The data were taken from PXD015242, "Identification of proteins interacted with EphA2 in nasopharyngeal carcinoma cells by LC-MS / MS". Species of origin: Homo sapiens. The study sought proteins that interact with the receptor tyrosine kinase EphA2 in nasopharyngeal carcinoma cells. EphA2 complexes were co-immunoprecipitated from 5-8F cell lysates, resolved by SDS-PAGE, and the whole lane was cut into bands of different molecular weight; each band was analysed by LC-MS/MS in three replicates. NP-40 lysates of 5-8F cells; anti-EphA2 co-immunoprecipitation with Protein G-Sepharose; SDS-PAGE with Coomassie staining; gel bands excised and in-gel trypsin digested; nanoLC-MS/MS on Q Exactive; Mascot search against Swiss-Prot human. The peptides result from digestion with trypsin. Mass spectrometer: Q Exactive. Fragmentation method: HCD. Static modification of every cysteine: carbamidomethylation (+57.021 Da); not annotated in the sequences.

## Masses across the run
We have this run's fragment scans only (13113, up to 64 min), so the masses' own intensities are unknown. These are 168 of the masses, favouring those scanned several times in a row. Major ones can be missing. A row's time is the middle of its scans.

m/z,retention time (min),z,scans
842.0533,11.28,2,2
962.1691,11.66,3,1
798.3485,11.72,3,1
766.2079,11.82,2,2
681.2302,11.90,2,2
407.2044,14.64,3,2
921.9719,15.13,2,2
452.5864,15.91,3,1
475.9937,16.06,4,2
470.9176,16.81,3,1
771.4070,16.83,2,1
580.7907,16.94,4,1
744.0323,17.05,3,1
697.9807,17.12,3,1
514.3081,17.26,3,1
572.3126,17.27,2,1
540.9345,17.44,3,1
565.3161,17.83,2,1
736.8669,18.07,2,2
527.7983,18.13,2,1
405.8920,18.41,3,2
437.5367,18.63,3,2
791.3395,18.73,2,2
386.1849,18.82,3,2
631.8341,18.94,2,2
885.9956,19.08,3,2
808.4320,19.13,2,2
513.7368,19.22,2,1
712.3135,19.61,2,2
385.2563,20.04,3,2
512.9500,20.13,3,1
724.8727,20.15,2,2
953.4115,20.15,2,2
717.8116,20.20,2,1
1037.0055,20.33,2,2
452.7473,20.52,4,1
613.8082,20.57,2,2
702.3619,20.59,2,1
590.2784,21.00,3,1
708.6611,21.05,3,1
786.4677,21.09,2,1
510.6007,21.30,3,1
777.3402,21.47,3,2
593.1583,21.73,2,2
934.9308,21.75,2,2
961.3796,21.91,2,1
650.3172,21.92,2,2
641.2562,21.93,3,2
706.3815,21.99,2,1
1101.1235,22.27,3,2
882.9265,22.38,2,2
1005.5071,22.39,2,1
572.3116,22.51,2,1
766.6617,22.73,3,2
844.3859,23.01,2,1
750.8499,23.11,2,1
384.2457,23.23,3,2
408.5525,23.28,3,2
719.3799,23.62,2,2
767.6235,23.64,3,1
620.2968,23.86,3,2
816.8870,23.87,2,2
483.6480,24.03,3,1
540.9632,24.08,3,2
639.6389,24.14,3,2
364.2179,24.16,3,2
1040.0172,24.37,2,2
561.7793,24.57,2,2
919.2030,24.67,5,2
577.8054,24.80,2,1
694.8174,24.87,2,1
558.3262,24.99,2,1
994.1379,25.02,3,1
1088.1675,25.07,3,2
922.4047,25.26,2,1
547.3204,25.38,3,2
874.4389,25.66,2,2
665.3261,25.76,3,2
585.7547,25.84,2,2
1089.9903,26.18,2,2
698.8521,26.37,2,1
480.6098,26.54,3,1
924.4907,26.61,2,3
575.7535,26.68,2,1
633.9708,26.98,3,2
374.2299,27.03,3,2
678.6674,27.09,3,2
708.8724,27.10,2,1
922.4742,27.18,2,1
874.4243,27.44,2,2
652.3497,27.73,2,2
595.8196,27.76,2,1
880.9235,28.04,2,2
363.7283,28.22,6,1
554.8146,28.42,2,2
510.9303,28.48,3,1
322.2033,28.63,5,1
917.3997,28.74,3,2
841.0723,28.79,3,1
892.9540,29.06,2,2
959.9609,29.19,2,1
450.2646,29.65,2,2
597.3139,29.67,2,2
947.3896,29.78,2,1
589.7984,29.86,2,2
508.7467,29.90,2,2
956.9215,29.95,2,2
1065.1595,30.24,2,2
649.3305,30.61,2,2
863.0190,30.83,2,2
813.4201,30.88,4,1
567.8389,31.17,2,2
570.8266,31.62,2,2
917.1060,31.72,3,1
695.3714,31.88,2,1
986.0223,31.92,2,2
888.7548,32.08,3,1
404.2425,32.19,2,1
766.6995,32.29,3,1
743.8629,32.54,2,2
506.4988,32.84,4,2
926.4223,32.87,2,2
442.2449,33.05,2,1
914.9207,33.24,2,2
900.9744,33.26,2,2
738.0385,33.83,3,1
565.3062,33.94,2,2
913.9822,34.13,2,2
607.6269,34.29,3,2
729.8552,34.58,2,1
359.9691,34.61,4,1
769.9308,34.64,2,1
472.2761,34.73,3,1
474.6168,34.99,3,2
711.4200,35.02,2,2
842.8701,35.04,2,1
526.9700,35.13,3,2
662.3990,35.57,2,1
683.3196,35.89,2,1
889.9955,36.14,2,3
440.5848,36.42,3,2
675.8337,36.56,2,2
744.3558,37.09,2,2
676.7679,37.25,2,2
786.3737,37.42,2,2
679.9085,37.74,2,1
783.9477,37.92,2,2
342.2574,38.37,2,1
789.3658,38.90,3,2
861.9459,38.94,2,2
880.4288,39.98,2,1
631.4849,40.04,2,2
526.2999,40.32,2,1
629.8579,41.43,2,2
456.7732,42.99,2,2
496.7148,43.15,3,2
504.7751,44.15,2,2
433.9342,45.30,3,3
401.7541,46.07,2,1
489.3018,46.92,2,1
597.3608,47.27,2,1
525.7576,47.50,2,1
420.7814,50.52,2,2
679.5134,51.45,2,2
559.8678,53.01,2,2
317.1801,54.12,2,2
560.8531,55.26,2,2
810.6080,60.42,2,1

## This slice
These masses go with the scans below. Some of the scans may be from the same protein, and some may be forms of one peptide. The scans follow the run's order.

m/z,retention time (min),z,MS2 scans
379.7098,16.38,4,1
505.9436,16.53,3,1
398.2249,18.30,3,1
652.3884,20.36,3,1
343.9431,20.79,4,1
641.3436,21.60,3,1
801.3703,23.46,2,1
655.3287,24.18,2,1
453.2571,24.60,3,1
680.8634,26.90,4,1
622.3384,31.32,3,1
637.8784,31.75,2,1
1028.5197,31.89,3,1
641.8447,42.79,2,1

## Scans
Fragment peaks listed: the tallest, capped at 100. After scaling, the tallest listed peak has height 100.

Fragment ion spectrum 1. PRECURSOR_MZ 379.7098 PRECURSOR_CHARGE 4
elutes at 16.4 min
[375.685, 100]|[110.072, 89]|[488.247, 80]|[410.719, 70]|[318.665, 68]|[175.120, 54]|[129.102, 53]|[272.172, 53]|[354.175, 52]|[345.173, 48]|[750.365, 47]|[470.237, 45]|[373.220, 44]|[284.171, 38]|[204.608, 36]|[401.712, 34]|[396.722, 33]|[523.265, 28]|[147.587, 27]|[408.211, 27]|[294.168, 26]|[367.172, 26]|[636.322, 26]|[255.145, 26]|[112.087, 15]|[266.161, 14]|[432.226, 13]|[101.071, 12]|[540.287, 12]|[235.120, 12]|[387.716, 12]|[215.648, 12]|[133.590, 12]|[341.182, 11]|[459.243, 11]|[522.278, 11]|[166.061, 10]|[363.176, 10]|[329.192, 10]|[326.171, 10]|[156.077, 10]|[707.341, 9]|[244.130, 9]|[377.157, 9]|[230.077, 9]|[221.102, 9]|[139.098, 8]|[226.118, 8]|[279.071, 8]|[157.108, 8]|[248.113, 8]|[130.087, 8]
Peaks accounted for: immonium Q (101.071), immonium H (110.072), immonium R-NH3 (112.087), y(1)-H2O (129.102), y(1)-NH3 (130.087), b(2)++ (147.587), b(3)++ (204.608), int. DN (230.077), y(2)-H2O (266.161), y(2) (284.171), b(2) (294.168), b(5)++ (318.665), b(6)-NH3++ (367.172), b(6)++ (375.685), b(3) (408.211), b(7)++ (432.226), y(4)-H2O (522.278), y(4)-NH3 (523.265), y(4) (540.287), b(5) (636.322), b(6) (750.365)
Call: RHNLDNLLQQHK
Certainty: 99%
From: Nuclear receptor corepressor 1 (NCOR1, O75376)

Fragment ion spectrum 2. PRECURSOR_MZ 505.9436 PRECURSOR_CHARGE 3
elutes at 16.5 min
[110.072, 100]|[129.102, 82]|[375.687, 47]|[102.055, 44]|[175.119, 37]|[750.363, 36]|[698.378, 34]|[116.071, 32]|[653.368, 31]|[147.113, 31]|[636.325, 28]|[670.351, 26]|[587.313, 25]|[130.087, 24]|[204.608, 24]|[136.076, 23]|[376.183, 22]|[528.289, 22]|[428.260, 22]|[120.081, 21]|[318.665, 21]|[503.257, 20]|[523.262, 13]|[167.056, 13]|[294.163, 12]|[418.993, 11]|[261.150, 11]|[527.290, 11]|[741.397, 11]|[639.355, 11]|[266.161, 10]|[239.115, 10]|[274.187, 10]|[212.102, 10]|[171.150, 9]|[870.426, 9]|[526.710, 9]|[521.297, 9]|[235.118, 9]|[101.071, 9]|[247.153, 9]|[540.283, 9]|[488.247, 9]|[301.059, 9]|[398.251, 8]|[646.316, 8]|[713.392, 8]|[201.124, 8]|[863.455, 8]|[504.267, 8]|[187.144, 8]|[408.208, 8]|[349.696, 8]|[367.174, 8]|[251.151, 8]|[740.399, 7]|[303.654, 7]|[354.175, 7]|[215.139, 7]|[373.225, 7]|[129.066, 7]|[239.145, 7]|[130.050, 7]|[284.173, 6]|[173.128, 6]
The same neutral mass as scan 1, in a different charge state and at about the same time. Shared peaks include scan 1's b(3), b(3)++, b(5), b(5)++, b(6), b(6)++, y(2) and y(4).
Peaks accounted for: immonium Q (101.071), immonium H (110.072), y(1)-H2O (129.102), y(1)-NH3 (130.087), y(1) (147.113), b(3)++ (204.608), b(4)++ (261.150), y(2)-H2O (266.161), y(2) (284.173), b(2) (294.163), b(5)++ (318.665), b(6)-NH3++ (367.174), b(6)++ (375.687), b(3) (408.208), b(4)-NH3 (504.267), b(4) (521.297), y(4)-NH3 (523.262), y(4) (540.283), b(5) (636.325), y(5) (653.368), b(6) (750.363), b(7) (863.455)
Call: RHNLDNLLQQHK
Certainty: 99%
From: Nuclear receptor corepressor 1 (NCOR1, O75376)

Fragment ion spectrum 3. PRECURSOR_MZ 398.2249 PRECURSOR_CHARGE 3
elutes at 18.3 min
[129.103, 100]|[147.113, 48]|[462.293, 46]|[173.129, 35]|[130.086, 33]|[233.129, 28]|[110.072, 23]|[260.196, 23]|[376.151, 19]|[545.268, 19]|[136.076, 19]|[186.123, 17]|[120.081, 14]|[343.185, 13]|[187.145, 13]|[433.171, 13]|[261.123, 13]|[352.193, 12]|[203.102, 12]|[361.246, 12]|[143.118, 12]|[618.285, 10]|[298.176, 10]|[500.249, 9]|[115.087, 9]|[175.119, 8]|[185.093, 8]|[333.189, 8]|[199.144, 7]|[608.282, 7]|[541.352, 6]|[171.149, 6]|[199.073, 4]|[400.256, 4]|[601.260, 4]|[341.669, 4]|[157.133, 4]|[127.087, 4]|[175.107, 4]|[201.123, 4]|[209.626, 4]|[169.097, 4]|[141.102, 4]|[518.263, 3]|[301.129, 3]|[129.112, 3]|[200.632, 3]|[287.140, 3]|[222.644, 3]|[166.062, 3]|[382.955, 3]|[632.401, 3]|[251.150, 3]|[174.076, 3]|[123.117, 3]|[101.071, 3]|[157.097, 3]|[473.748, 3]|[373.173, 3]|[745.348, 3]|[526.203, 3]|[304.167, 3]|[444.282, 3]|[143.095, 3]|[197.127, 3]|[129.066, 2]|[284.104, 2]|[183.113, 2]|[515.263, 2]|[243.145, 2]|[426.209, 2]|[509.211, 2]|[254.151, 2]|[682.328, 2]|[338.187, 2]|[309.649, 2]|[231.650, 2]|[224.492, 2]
Peaks accounted for: y(1)-H2O (129.103), y(1)-NH3 (130.086), immonium Y (136.076), y(1) (147.113), b(2)-NH3 (169.097), b(2) (186.123), y(4)-H2O++ (222.644), y(4)++ (231.650), y(2) (260.196), y(8)+++ (304.167), b(6)++ (309.649), y(3) (361.246), int. PYD (376.151), int. PYDG (433.171), y(4)-H2O (444.282), y(4) (462.293), b(10)-NH3++ (515.263), b(6)-NH3 (601.260), b(6) (618.285), y(6) (632.401)
Call: GKPYDGITTIK
Certainty: 99%
From: Nuclear receptor corepressor 1 (NCOR1, O75376)

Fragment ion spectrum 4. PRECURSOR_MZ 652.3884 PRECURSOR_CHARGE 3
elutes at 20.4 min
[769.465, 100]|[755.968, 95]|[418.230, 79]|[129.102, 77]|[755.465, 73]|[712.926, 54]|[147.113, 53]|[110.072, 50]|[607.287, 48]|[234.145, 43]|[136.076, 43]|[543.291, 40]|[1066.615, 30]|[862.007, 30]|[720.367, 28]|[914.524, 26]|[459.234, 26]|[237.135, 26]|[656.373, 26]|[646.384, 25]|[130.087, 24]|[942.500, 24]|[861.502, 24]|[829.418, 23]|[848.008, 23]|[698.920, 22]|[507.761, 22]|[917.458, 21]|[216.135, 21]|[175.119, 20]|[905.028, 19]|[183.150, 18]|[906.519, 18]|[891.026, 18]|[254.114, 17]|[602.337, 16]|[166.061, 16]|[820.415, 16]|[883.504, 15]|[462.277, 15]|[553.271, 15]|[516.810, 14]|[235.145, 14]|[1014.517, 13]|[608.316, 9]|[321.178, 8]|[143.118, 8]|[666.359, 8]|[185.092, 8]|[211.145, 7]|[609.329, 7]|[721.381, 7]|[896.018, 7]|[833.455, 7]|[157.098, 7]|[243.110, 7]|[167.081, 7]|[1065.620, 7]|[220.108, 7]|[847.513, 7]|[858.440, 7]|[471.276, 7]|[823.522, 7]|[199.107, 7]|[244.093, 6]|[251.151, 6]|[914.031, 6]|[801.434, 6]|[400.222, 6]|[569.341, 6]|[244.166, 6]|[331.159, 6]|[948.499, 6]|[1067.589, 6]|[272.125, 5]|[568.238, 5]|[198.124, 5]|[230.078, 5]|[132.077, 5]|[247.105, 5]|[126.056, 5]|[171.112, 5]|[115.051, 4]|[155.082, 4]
Peaks accounted for: y(1)-H2O (129.102), y(1)-NH3 (130.087), y(1) (147.113), a(2) (183.150), b(2) (211.145), y(2)-H2O (216.135), y(2) (234.145), int. PSS-H2O (254.114), int. PSS (272.125), y(3) (321.178), y(4)-H2O (400.222), y(4) (418.230), b(8)++ (462.277), y(10)++ (516.810), b(5) (569.341), prec-H2O+++ (646.384), b(12)++ (656.373), b(13)++ (712.926), b(14)++ (769.465), b(16)++ (861.502), b(16)++ 13C (862.007), b(17)-H2O++ (896.018), b(17)++ (905.028), b(8)-NH3 (906.519)
Call: LPTTRPTRPPPPLIPSSK
Certainty: 99%
From: Nuclear receptor corepressor 1 (NCOR1, O75376)

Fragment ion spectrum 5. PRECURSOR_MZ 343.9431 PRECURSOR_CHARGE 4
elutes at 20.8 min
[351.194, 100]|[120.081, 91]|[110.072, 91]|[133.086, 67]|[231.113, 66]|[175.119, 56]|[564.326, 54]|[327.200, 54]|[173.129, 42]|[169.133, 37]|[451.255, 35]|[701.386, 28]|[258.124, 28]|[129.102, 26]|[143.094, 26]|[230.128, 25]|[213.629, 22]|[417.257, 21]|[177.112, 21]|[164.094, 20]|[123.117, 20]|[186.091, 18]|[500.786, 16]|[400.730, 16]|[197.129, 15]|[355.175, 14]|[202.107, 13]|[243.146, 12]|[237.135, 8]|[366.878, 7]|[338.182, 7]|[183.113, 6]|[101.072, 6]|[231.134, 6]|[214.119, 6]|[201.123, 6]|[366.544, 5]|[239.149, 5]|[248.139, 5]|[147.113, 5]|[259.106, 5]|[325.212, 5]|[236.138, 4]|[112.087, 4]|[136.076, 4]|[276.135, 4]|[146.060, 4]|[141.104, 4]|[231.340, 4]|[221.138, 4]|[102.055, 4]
Peaks accounted for: a(1) (101.072), immonium H (110.072), immonium R-NH3 (112.087), immonium F (120.081), int. PV-CO (169.133), int. VT-CO (173.129), y(1) (175.119), int. VT-H2O (183.113), int. PV (197.129), int. VT (201.123), int. VH (237.135), int. NK (243.146), a(2) (248.139), b(2)-H2O (258.124), b(2)-NH3 (259.106), b(2) (276.135), int. TVH (338.182), y(5)++ (351.194), b(3)-H2O (355.175), y(9)+++ (366.544), y(9)+++ 13C (366.878), y(6)++ (400.730), y(3) (417.257), y(7)++ (451.255), y(8)++ (500.786), y(4) (564.326), y(5) (701.386)
Call: QFPVTVHFNKR
Certainty: 99%
From: Probable ATP-dependent RNA helicase DHX37 (DHX37, Q8IY37)

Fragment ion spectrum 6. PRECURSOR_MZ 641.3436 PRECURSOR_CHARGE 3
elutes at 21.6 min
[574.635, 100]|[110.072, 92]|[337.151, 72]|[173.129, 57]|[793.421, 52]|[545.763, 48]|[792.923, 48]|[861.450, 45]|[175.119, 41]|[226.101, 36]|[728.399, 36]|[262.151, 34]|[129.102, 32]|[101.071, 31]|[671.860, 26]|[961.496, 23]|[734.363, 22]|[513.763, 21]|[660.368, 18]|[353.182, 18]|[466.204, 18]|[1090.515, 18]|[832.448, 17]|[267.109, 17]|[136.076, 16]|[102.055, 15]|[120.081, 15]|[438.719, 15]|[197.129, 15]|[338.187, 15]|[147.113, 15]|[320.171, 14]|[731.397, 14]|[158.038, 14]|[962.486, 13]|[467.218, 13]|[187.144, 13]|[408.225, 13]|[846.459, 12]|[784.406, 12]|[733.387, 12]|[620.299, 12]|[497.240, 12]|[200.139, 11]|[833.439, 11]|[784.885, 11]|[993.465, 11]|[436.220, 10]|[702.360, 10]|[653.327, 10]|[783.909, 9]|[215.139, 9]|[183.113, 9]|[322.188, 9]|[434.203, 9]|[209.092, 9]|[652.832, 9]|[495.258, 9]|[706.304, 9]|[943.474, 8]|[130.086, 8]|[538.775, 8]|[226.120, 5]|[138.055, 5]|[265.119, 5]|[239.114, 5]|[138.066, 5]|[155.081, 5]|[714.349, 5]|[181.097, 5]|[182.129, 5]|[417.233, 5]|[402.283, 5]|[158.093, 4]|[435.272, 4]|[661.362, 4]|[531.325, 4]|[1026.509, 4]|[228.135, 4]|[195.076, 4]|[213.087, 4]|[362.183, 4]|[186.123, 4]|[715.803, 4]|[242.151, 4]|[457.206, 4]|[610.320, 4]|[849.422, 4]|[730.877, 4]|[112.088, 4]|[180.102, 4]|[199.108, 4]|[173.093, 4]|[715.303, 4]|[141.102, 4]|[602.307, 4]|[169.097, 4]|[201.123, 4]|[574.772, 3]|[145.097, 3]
Peaks accounted for: immonium Q (101.071), immonium E (102.055), immonium H (110.072), immonium R-NH3 (112.088), y(1)-NH3 (158.093), a(2) (173.129), y(1) (175.119), b(2)-H2O (183.113), b(2) (201.123), y(2) (262.151), b(3)-H2O (320.171), b(3) (338.187), b(7)-H2O++ (408.225), b(7)++ (417.233), b(4) (467.218), b(9)++ (538.775), y(14)+++ (574.635), y(5) (620.299), y(11)++ (671.860), y(12)++ (728.399), y(6) (733.387), y(13)-H2O++ (783.909), y(13)-NH3++ (784.406), y(13)++ (792.923), y(13)++ 13C (793.421), y(7) (846.459), y(14)++ (861.450), y(8)-H2O (943.474), y(8) (961.496)
Call: SIHEIPRQDILTQESR
Certainty: 99%
From: Nuclear receptor corepressor 1 (NCOR1, O75376)

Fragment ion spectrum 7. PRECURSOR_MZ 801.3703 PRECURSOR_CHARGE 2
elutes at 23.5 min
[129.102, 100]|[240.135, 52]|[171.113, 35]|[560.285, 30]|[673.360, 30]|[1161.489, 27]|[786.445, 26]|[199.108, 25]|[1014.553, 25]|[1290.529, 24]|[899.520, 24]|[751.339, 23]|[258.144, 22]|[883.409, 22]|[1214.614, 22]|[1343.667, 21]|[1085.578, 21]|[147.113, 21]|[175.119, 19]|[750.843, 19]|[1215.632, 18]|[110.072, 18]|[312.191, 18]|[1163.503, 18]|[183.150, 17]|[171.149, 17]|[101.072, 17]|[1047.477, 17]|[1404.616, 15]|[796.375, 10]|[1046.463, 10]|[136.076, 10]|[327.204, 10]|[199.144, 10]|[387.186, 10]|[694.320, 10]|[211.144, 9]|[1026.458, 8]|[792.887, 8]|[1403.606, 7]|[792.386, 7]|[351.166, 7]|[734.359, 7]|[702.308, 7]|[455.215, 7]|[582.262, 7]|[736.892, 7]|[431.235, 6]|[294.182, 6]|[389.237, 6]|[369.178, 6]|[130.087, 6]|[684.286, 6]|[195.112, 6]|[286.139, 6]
Peaks accounted for: y(1)-H2O (129.102), y(1)-NH3 (130.087), immonium Y (136.076), y(1) (147.113), a(2) (171.113), b(2) (199.108), b(3)-H2O (294.182), b(3) (312.191), int. PLED (455.215), y(11)++ (702.308), y(12)++ (750.843), y(12)++ 13C (751.339), y(6) (796.375), y(7) (883.409), y(8) (1046.463), y(9) (1161.489), y(10) (1290.529), y(11) (1403.606)
Call: TPLEDYSGECFRK
Certainty: 99%
From: Probable ATP-dependent RNA helicase DHX37 (DHX37, Q8IY37)
Probably co-isolated: EKEEADLLLEQQR/2 at m/z 800.91, with y(1) (175.119), b(2) (258.144), b(3) (387.186), y(3) (431.235), y(5) (673.360), y(6) (786.445), y(8) (1014.553), y(11) (1343.667)

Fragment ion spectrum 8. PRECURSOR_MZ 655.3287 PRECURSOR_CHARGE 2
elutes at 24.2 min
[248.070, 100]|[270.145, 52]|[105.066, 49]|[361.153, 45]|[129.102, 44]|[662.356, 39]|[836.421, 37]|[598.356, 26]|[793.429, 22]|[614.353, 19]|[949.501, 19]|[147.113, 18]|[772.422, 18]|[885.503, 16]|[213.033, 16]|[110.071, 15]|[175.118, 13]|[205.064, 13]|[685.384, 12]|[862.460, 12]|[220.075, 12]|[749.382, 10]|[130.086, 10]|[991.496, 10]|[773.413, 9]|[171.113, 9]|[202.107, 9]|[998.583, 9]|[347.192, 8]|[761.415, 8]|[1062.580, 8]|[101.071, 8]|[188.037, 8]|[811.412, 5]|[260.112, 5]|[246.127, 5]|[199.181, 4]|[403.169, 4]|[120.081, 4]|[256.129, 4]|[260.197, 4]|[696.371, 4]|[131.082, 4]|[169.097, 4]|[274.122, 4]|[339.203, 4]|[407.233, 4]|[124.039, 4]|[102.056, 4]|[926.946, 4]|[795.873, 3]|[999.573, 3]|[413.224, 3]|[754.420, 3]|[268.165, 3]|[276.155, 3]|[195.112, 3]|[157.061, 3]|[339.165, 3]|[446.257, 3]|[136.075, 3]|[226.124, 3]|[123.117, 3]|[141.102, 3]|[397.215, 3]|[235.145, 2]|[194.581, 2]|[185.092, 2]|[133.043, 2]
Peaks accounted for: y(1)-H2O (129.102), y(1)-NH3 (130.086), immonium C(cam) (133.043), y(1) (147.113), a(2) (220.075), b(2) (248.070), int. PGT (256.129), y(2) (260.197), b(3) (361.153), y(3) (407.233), y(6)-CH4SO (598.356), y(6) (662.356), y(7)-CH4SO (685.384), y(7) (749.382), y(8)-CH4SO (772.422), y(8) (836.421), y(9)-CH4SO (885.503), y(9) (949.501), y(10)-CH4SO (998.583), y(10) (1062.580)
Call: SCLLSSPGTM(ox)LK
Certainty: 99%
From: Probable ATP-dependent RNA helicase DHX37 (DHX37, Q8IY37)

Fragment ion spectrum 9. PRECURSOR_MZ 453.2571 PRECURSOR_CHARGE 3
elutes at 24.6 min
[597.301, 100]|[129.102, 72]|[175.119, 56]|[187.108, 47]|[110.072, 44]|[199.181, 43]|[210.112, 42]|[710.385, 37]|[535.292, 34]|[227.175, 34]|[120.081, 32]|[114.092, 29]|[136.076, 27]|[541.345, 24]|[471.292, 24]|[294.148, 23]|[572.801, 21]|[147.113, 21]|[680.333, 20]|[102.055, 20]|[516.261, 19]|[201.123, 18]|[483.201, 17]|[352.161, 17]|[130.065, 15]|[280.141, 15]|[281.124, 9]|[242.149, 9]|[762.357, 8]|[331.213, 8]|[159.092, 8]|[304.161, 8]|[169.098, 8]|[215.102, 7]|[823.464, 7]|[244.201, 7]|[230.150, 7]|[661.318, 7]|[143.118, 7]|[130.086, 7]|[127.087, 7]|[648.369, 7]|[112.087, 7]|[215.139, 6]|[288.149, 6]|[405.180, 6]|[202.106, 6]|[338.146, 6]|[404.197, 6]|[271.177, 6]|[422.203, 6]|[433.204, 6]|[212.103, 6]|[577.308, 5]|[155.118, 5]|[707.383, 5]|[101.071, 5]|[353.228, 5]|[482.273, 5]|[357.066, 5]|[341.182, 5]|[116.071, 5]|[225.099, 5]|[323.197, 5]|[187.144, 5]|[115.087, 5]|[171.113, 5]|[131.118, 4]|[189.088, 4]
Peaks accounted for: immonium Q (101.071), immonium E (102.055), immonium R-NH3 (112.087), y(1)-H2O (129.102), y(1)-NH3 (130.086), y(1) (147.113), y(2)-CH4SO (230.150), y(2) (294.148), b(3) (353.228), y(3)-H2O (404.197), y(3)-NH3 (405.180), y(3) (422.203), y(4)-CH4SO (471.292), b(4) (482.273), y(4) (535.292), b(5) (597.301), y(5) (648.369), b(6) (710.385), b(7) (823.464)
Call: RPVEDLILQM(ox)K
Certainty: 99%
From: Probable ATP-dependent RNA helicase DHX37 (DHX37, Q8IY37)

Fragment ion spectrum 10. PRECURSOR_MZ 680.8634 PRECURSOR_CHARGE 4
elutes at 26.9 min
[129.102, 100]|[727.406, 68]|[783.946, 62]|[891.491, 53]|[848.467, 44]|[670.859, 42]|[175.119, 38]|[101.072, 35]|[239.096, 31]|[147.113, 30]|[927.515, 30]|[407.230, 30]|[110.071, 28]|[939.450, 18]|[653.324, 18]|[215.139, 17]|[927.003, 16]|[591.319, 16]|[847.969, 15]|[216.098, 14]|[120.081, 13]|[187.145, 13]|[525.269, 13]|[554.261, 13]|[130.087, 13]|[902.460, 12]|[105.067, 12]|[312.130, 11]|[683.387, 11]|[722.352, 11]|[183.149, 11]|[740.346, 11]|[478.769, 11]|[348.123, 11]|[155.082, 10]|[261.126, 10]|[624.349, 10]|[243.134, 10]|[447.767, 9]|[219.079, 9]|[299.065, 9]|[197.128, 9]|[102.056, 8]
Peaks accounted for: immonium Q (101.072), immonium E (102.056), immonium H (110.071), y(1) (175.119), int. LE-CO (215.139), int. SQ (216.098), int. LE (243.134), b(3) (312.130), y(7)++ (478.769), b(5) (554.261), b(6) (653.324), y(10)++ (670.859), y(5)-NH3 (683.387), b(7)-H2O (722.352), y(11)++ (727.406), b(7) (740.346), y(12)++ (783.946), y(13)++ (847.969), y(14)++ (891.491), y(15)++ (927.003), b(9) (939.450)
Call: SSHLEVSQASQLLQQQQQQQLRR
Certainty: 99%
From: Nuclear receptor corepressor 1 (NCOR1, O75376)

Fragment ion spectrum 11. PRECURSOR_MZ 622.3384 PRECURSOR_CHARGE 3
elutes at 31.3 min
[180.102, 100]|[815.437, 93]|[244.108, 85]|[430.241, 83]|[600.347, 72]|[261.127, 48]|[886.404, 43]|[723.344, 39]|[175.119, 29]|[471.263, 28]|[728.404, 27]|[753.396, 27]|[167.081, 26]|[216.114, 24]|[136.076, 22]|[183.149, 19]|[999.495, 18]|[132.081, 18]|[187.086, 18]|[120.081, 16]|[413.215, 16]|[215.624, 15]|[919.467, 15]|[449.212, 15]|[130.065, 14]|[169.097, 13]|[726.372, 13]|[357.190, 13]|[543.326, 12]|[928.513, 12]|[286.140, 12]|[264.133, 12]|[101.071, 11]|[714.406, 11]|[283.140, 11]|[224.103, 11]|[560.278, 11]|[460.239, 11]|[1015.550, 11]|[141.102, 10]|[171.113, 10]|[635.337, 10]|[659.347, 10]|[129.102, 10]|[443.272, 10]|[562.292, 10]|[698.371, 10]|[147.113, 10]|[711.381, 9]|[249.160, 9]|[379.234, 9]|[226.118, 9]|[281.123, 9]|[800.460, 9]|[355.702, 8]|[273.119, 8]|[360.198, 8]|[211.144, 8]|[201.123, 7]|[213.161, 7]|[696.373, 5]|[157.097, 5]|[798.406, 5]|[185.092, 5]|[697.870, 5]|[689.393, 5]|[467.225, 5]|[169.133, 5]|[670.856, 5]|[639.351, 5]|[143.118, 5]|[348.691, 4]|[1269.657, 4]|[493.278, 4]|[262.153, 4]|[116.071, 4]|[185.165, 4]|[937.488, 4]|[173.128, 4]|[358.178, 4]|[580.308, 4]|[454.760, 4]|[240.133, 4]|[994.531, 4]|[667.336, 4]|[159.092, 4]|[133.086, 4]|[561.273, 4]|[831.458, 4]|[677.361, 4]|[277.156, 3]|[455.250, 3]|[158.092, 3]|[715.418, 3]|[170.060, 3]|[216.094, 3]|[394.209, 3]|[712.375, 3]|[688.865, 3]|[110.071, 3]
Peaks accounted for: immonium Q (101.071), y(1)-NH3 (158.092), y(1) (175.119), y(4)++ (215.624), int. PAG (226.118), b(2) (261.127), y(2) (262.153), int. SQG (273.119), int. PAGG (283.140), y(7)-H2O++ (355.702), b(3) (358.178), int. PLPA (379.234), y(4)-NH3 (413.215), y(4) (430.241), a(4) (443.272), int. PAGGPS (467.225), b(4) (471.263), int. PLPAGG (493.278), y(5) (543.326), y(6) (600.347), b(6) (639.351), y(15)-H2O++ (688.865), b(8)-CH4SO (689.393), b(7) (696.373), y(15)++ (697.870), y(7)-NH3 (711.381), y(7) (728.404), b(8) (753.396), y(8)-NH3 (798.406), y(8) (815.437), b(10)-H2O (919.467), y(9) (928.513), b(10) (937.488), y(10) (1015.550)
Call: IM(ox)PLPAGGPSISQGLPASR
Certainty: 99%
From: Nuclear receptor corepressor 1 (NCOR1, O75376)
Probably co-isolated: GWLYYEAGQR/2 at m/z 621.80, with b(2) (244.108), b(3) (357.190), y(3) (360.198), y(5) (560.278), y(6) (723.344), y(7) (886.404), y(8) (999.495)

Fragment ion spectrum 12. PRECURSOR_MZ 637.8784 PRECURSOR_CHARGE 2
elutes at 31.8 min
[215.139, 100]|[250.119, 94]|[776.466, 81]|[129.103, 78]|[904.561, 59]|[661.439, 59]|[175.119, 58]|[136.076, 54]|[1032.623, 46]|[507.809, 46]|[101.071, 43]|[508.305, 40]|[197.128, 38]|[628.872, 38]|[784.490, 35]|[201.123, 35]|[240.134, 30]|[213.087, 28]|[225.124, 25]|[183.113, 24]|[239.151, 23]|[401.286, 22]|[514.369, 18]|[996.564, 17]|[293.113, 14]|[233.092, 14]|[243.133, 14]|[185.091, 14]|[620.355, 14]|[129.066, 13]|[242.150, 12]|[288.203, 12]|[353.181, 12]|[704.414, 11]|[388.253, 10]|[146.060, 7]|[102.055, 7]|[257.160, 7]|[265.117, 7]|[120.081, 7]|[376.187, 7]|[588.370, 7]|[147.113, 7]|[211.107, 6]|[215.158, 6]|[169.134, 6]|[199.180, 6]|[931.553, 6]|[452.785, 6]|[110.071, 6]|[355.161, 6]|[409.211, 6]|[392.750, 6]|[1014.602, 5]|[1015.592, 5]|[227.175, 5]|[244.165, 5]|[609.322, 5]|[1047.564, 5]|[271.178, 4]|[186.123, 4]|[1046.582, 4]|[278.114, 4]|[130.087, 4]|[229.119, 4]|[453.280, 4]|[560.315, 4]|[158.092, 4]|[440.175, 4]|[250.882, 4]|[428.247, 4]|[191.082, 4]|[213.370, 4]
Peaks accounted for: immonium Q (101.071), a(1) (102.055), immonium F (120.081), y(1)-NH3 (158.092), y(1) (175.119), int. LL-CO (199.180), a(2) (215.139), b(2)-H2O (225.124), int. LL (227.175), int. IQ (242.150), b(2) (243.133), int. QK (257.160), y(2)-NH3 (271.178), y(2) (288.203), b(3)-H2O (353.181), int. DFL (376.187), y(3) (401.286), y(7)++ (452.785), y(8)-H2O++ (507.809), y(8)-NH3++ (508.305), y(4) (514.369), prec-H2O++ (628.872), y(5) (661.439), y(6) (776.466), y(7) (904.561), y(8)-H2O (1014.602), y(8)-NH3 (1015.592), y(8) (1032.623)
Call: EIQKDFLLLR
Certainty: 99%
From: Probable ATP-dependent RNA helicase DHX37 (DHX37, Q8IY37)

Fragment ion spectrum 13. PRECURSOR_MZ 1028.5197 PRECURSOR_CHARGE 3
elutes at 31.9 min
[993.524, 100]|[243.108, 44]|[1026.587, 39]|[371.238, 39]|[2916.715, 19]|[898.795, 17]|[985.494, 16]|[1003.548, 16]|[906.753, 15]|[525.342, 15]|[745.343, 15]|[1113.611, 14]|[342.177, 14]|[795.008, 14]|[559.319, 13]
Peaks accounted for: b(2) (243.108), b(3) (342.177), y(3) (371.238), y(5) (559.319), b(7) (745.343), y(19)++ (993.524), y(10) (1026.587), y(11) (1113.611)
Call: NQVSSQTPQQPPTSTFQNSPSALVSTPVR
Certainty: 90%
From: Nuclear receptor corepressor 1 (NCOR1, O75376)

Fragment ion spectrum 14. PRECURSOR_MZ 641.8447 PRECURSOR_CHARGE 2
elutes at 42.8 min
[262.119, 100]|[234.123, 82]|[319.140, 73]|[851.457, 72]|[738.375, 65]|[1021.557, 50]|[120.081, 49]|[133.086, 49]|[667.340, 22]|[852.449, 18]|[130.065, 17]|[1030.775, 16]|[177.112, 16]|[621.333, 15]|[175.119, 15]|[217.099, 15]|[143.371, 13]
Peaks accounted for: immonium F (120.081), y(1) (175.119), a(2) (234.123), b(2) (262.119), b(3) (319.140), y(5) (667.340), y(6) (738.375), y(7) (851.457), y(9) (1021.557)
Call: NFGLIASYLER
Certainty: 99%
From: Nuclear receptor corepressor 1 (NCOR1, O75376)

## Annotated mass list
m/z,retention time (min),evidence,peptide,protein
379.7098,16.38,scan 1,RHNLDNLLQQHK,NCOR1
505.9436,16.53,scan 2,RHNLDNLLQQHK,NCOR1
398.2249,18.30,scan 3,GKPYDGITTIK,NCOR1
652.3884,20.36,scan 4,LPTTRPTRPPPPLIPSSK,NCOR1
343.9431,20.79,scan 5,QFPVTVHFNKR,DHX37
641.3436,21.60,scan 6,SIHEIPRQDILTQESR,NCOR1
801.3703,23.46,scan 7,TPLEDYSGECFRK,DHX37
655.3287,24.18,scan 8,SCLLSSPGTM(ox)LK,DHX37
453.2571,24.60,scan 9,RPVEDLILQM(ox)K,DHX37
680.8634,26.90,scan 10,SSHLEVSQASQLLQQQQQQQLRR,NCOR1
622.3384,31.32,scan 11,IM(ox)PLPAGGPSISQGLPASR,NCOR1
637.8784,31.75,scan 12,EIQKDFLLLR,DHX37
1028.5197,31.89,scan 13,NQVSSQTPQQPPTSTFQNSPSALVSTPVR,NCOR1
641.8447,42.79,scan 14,NFGLIASYLER,NCOR1

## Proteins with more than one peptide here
- Scans 1, 2, 3, 4, 6, 10, 11, 13 and 14: 8 peptides of Nuclear receptor corepressor 1 (NCOR1, O75376). These scans cover residues 45-67, 458-468, 672-683, 1024-1041, 1335-1345, 1350-1365, 1795-1813 and 2066-2094 of its 2440 residues.
- Scans 5, 7, 8, 9 and 12: 5 peptides of Probable ATP-dependent RNA helicase DHX37 (DHX37, Q8IY37). These scans cover residues 356-365, 436-459, 703-713 and 1082-1093 of its 1157 residues.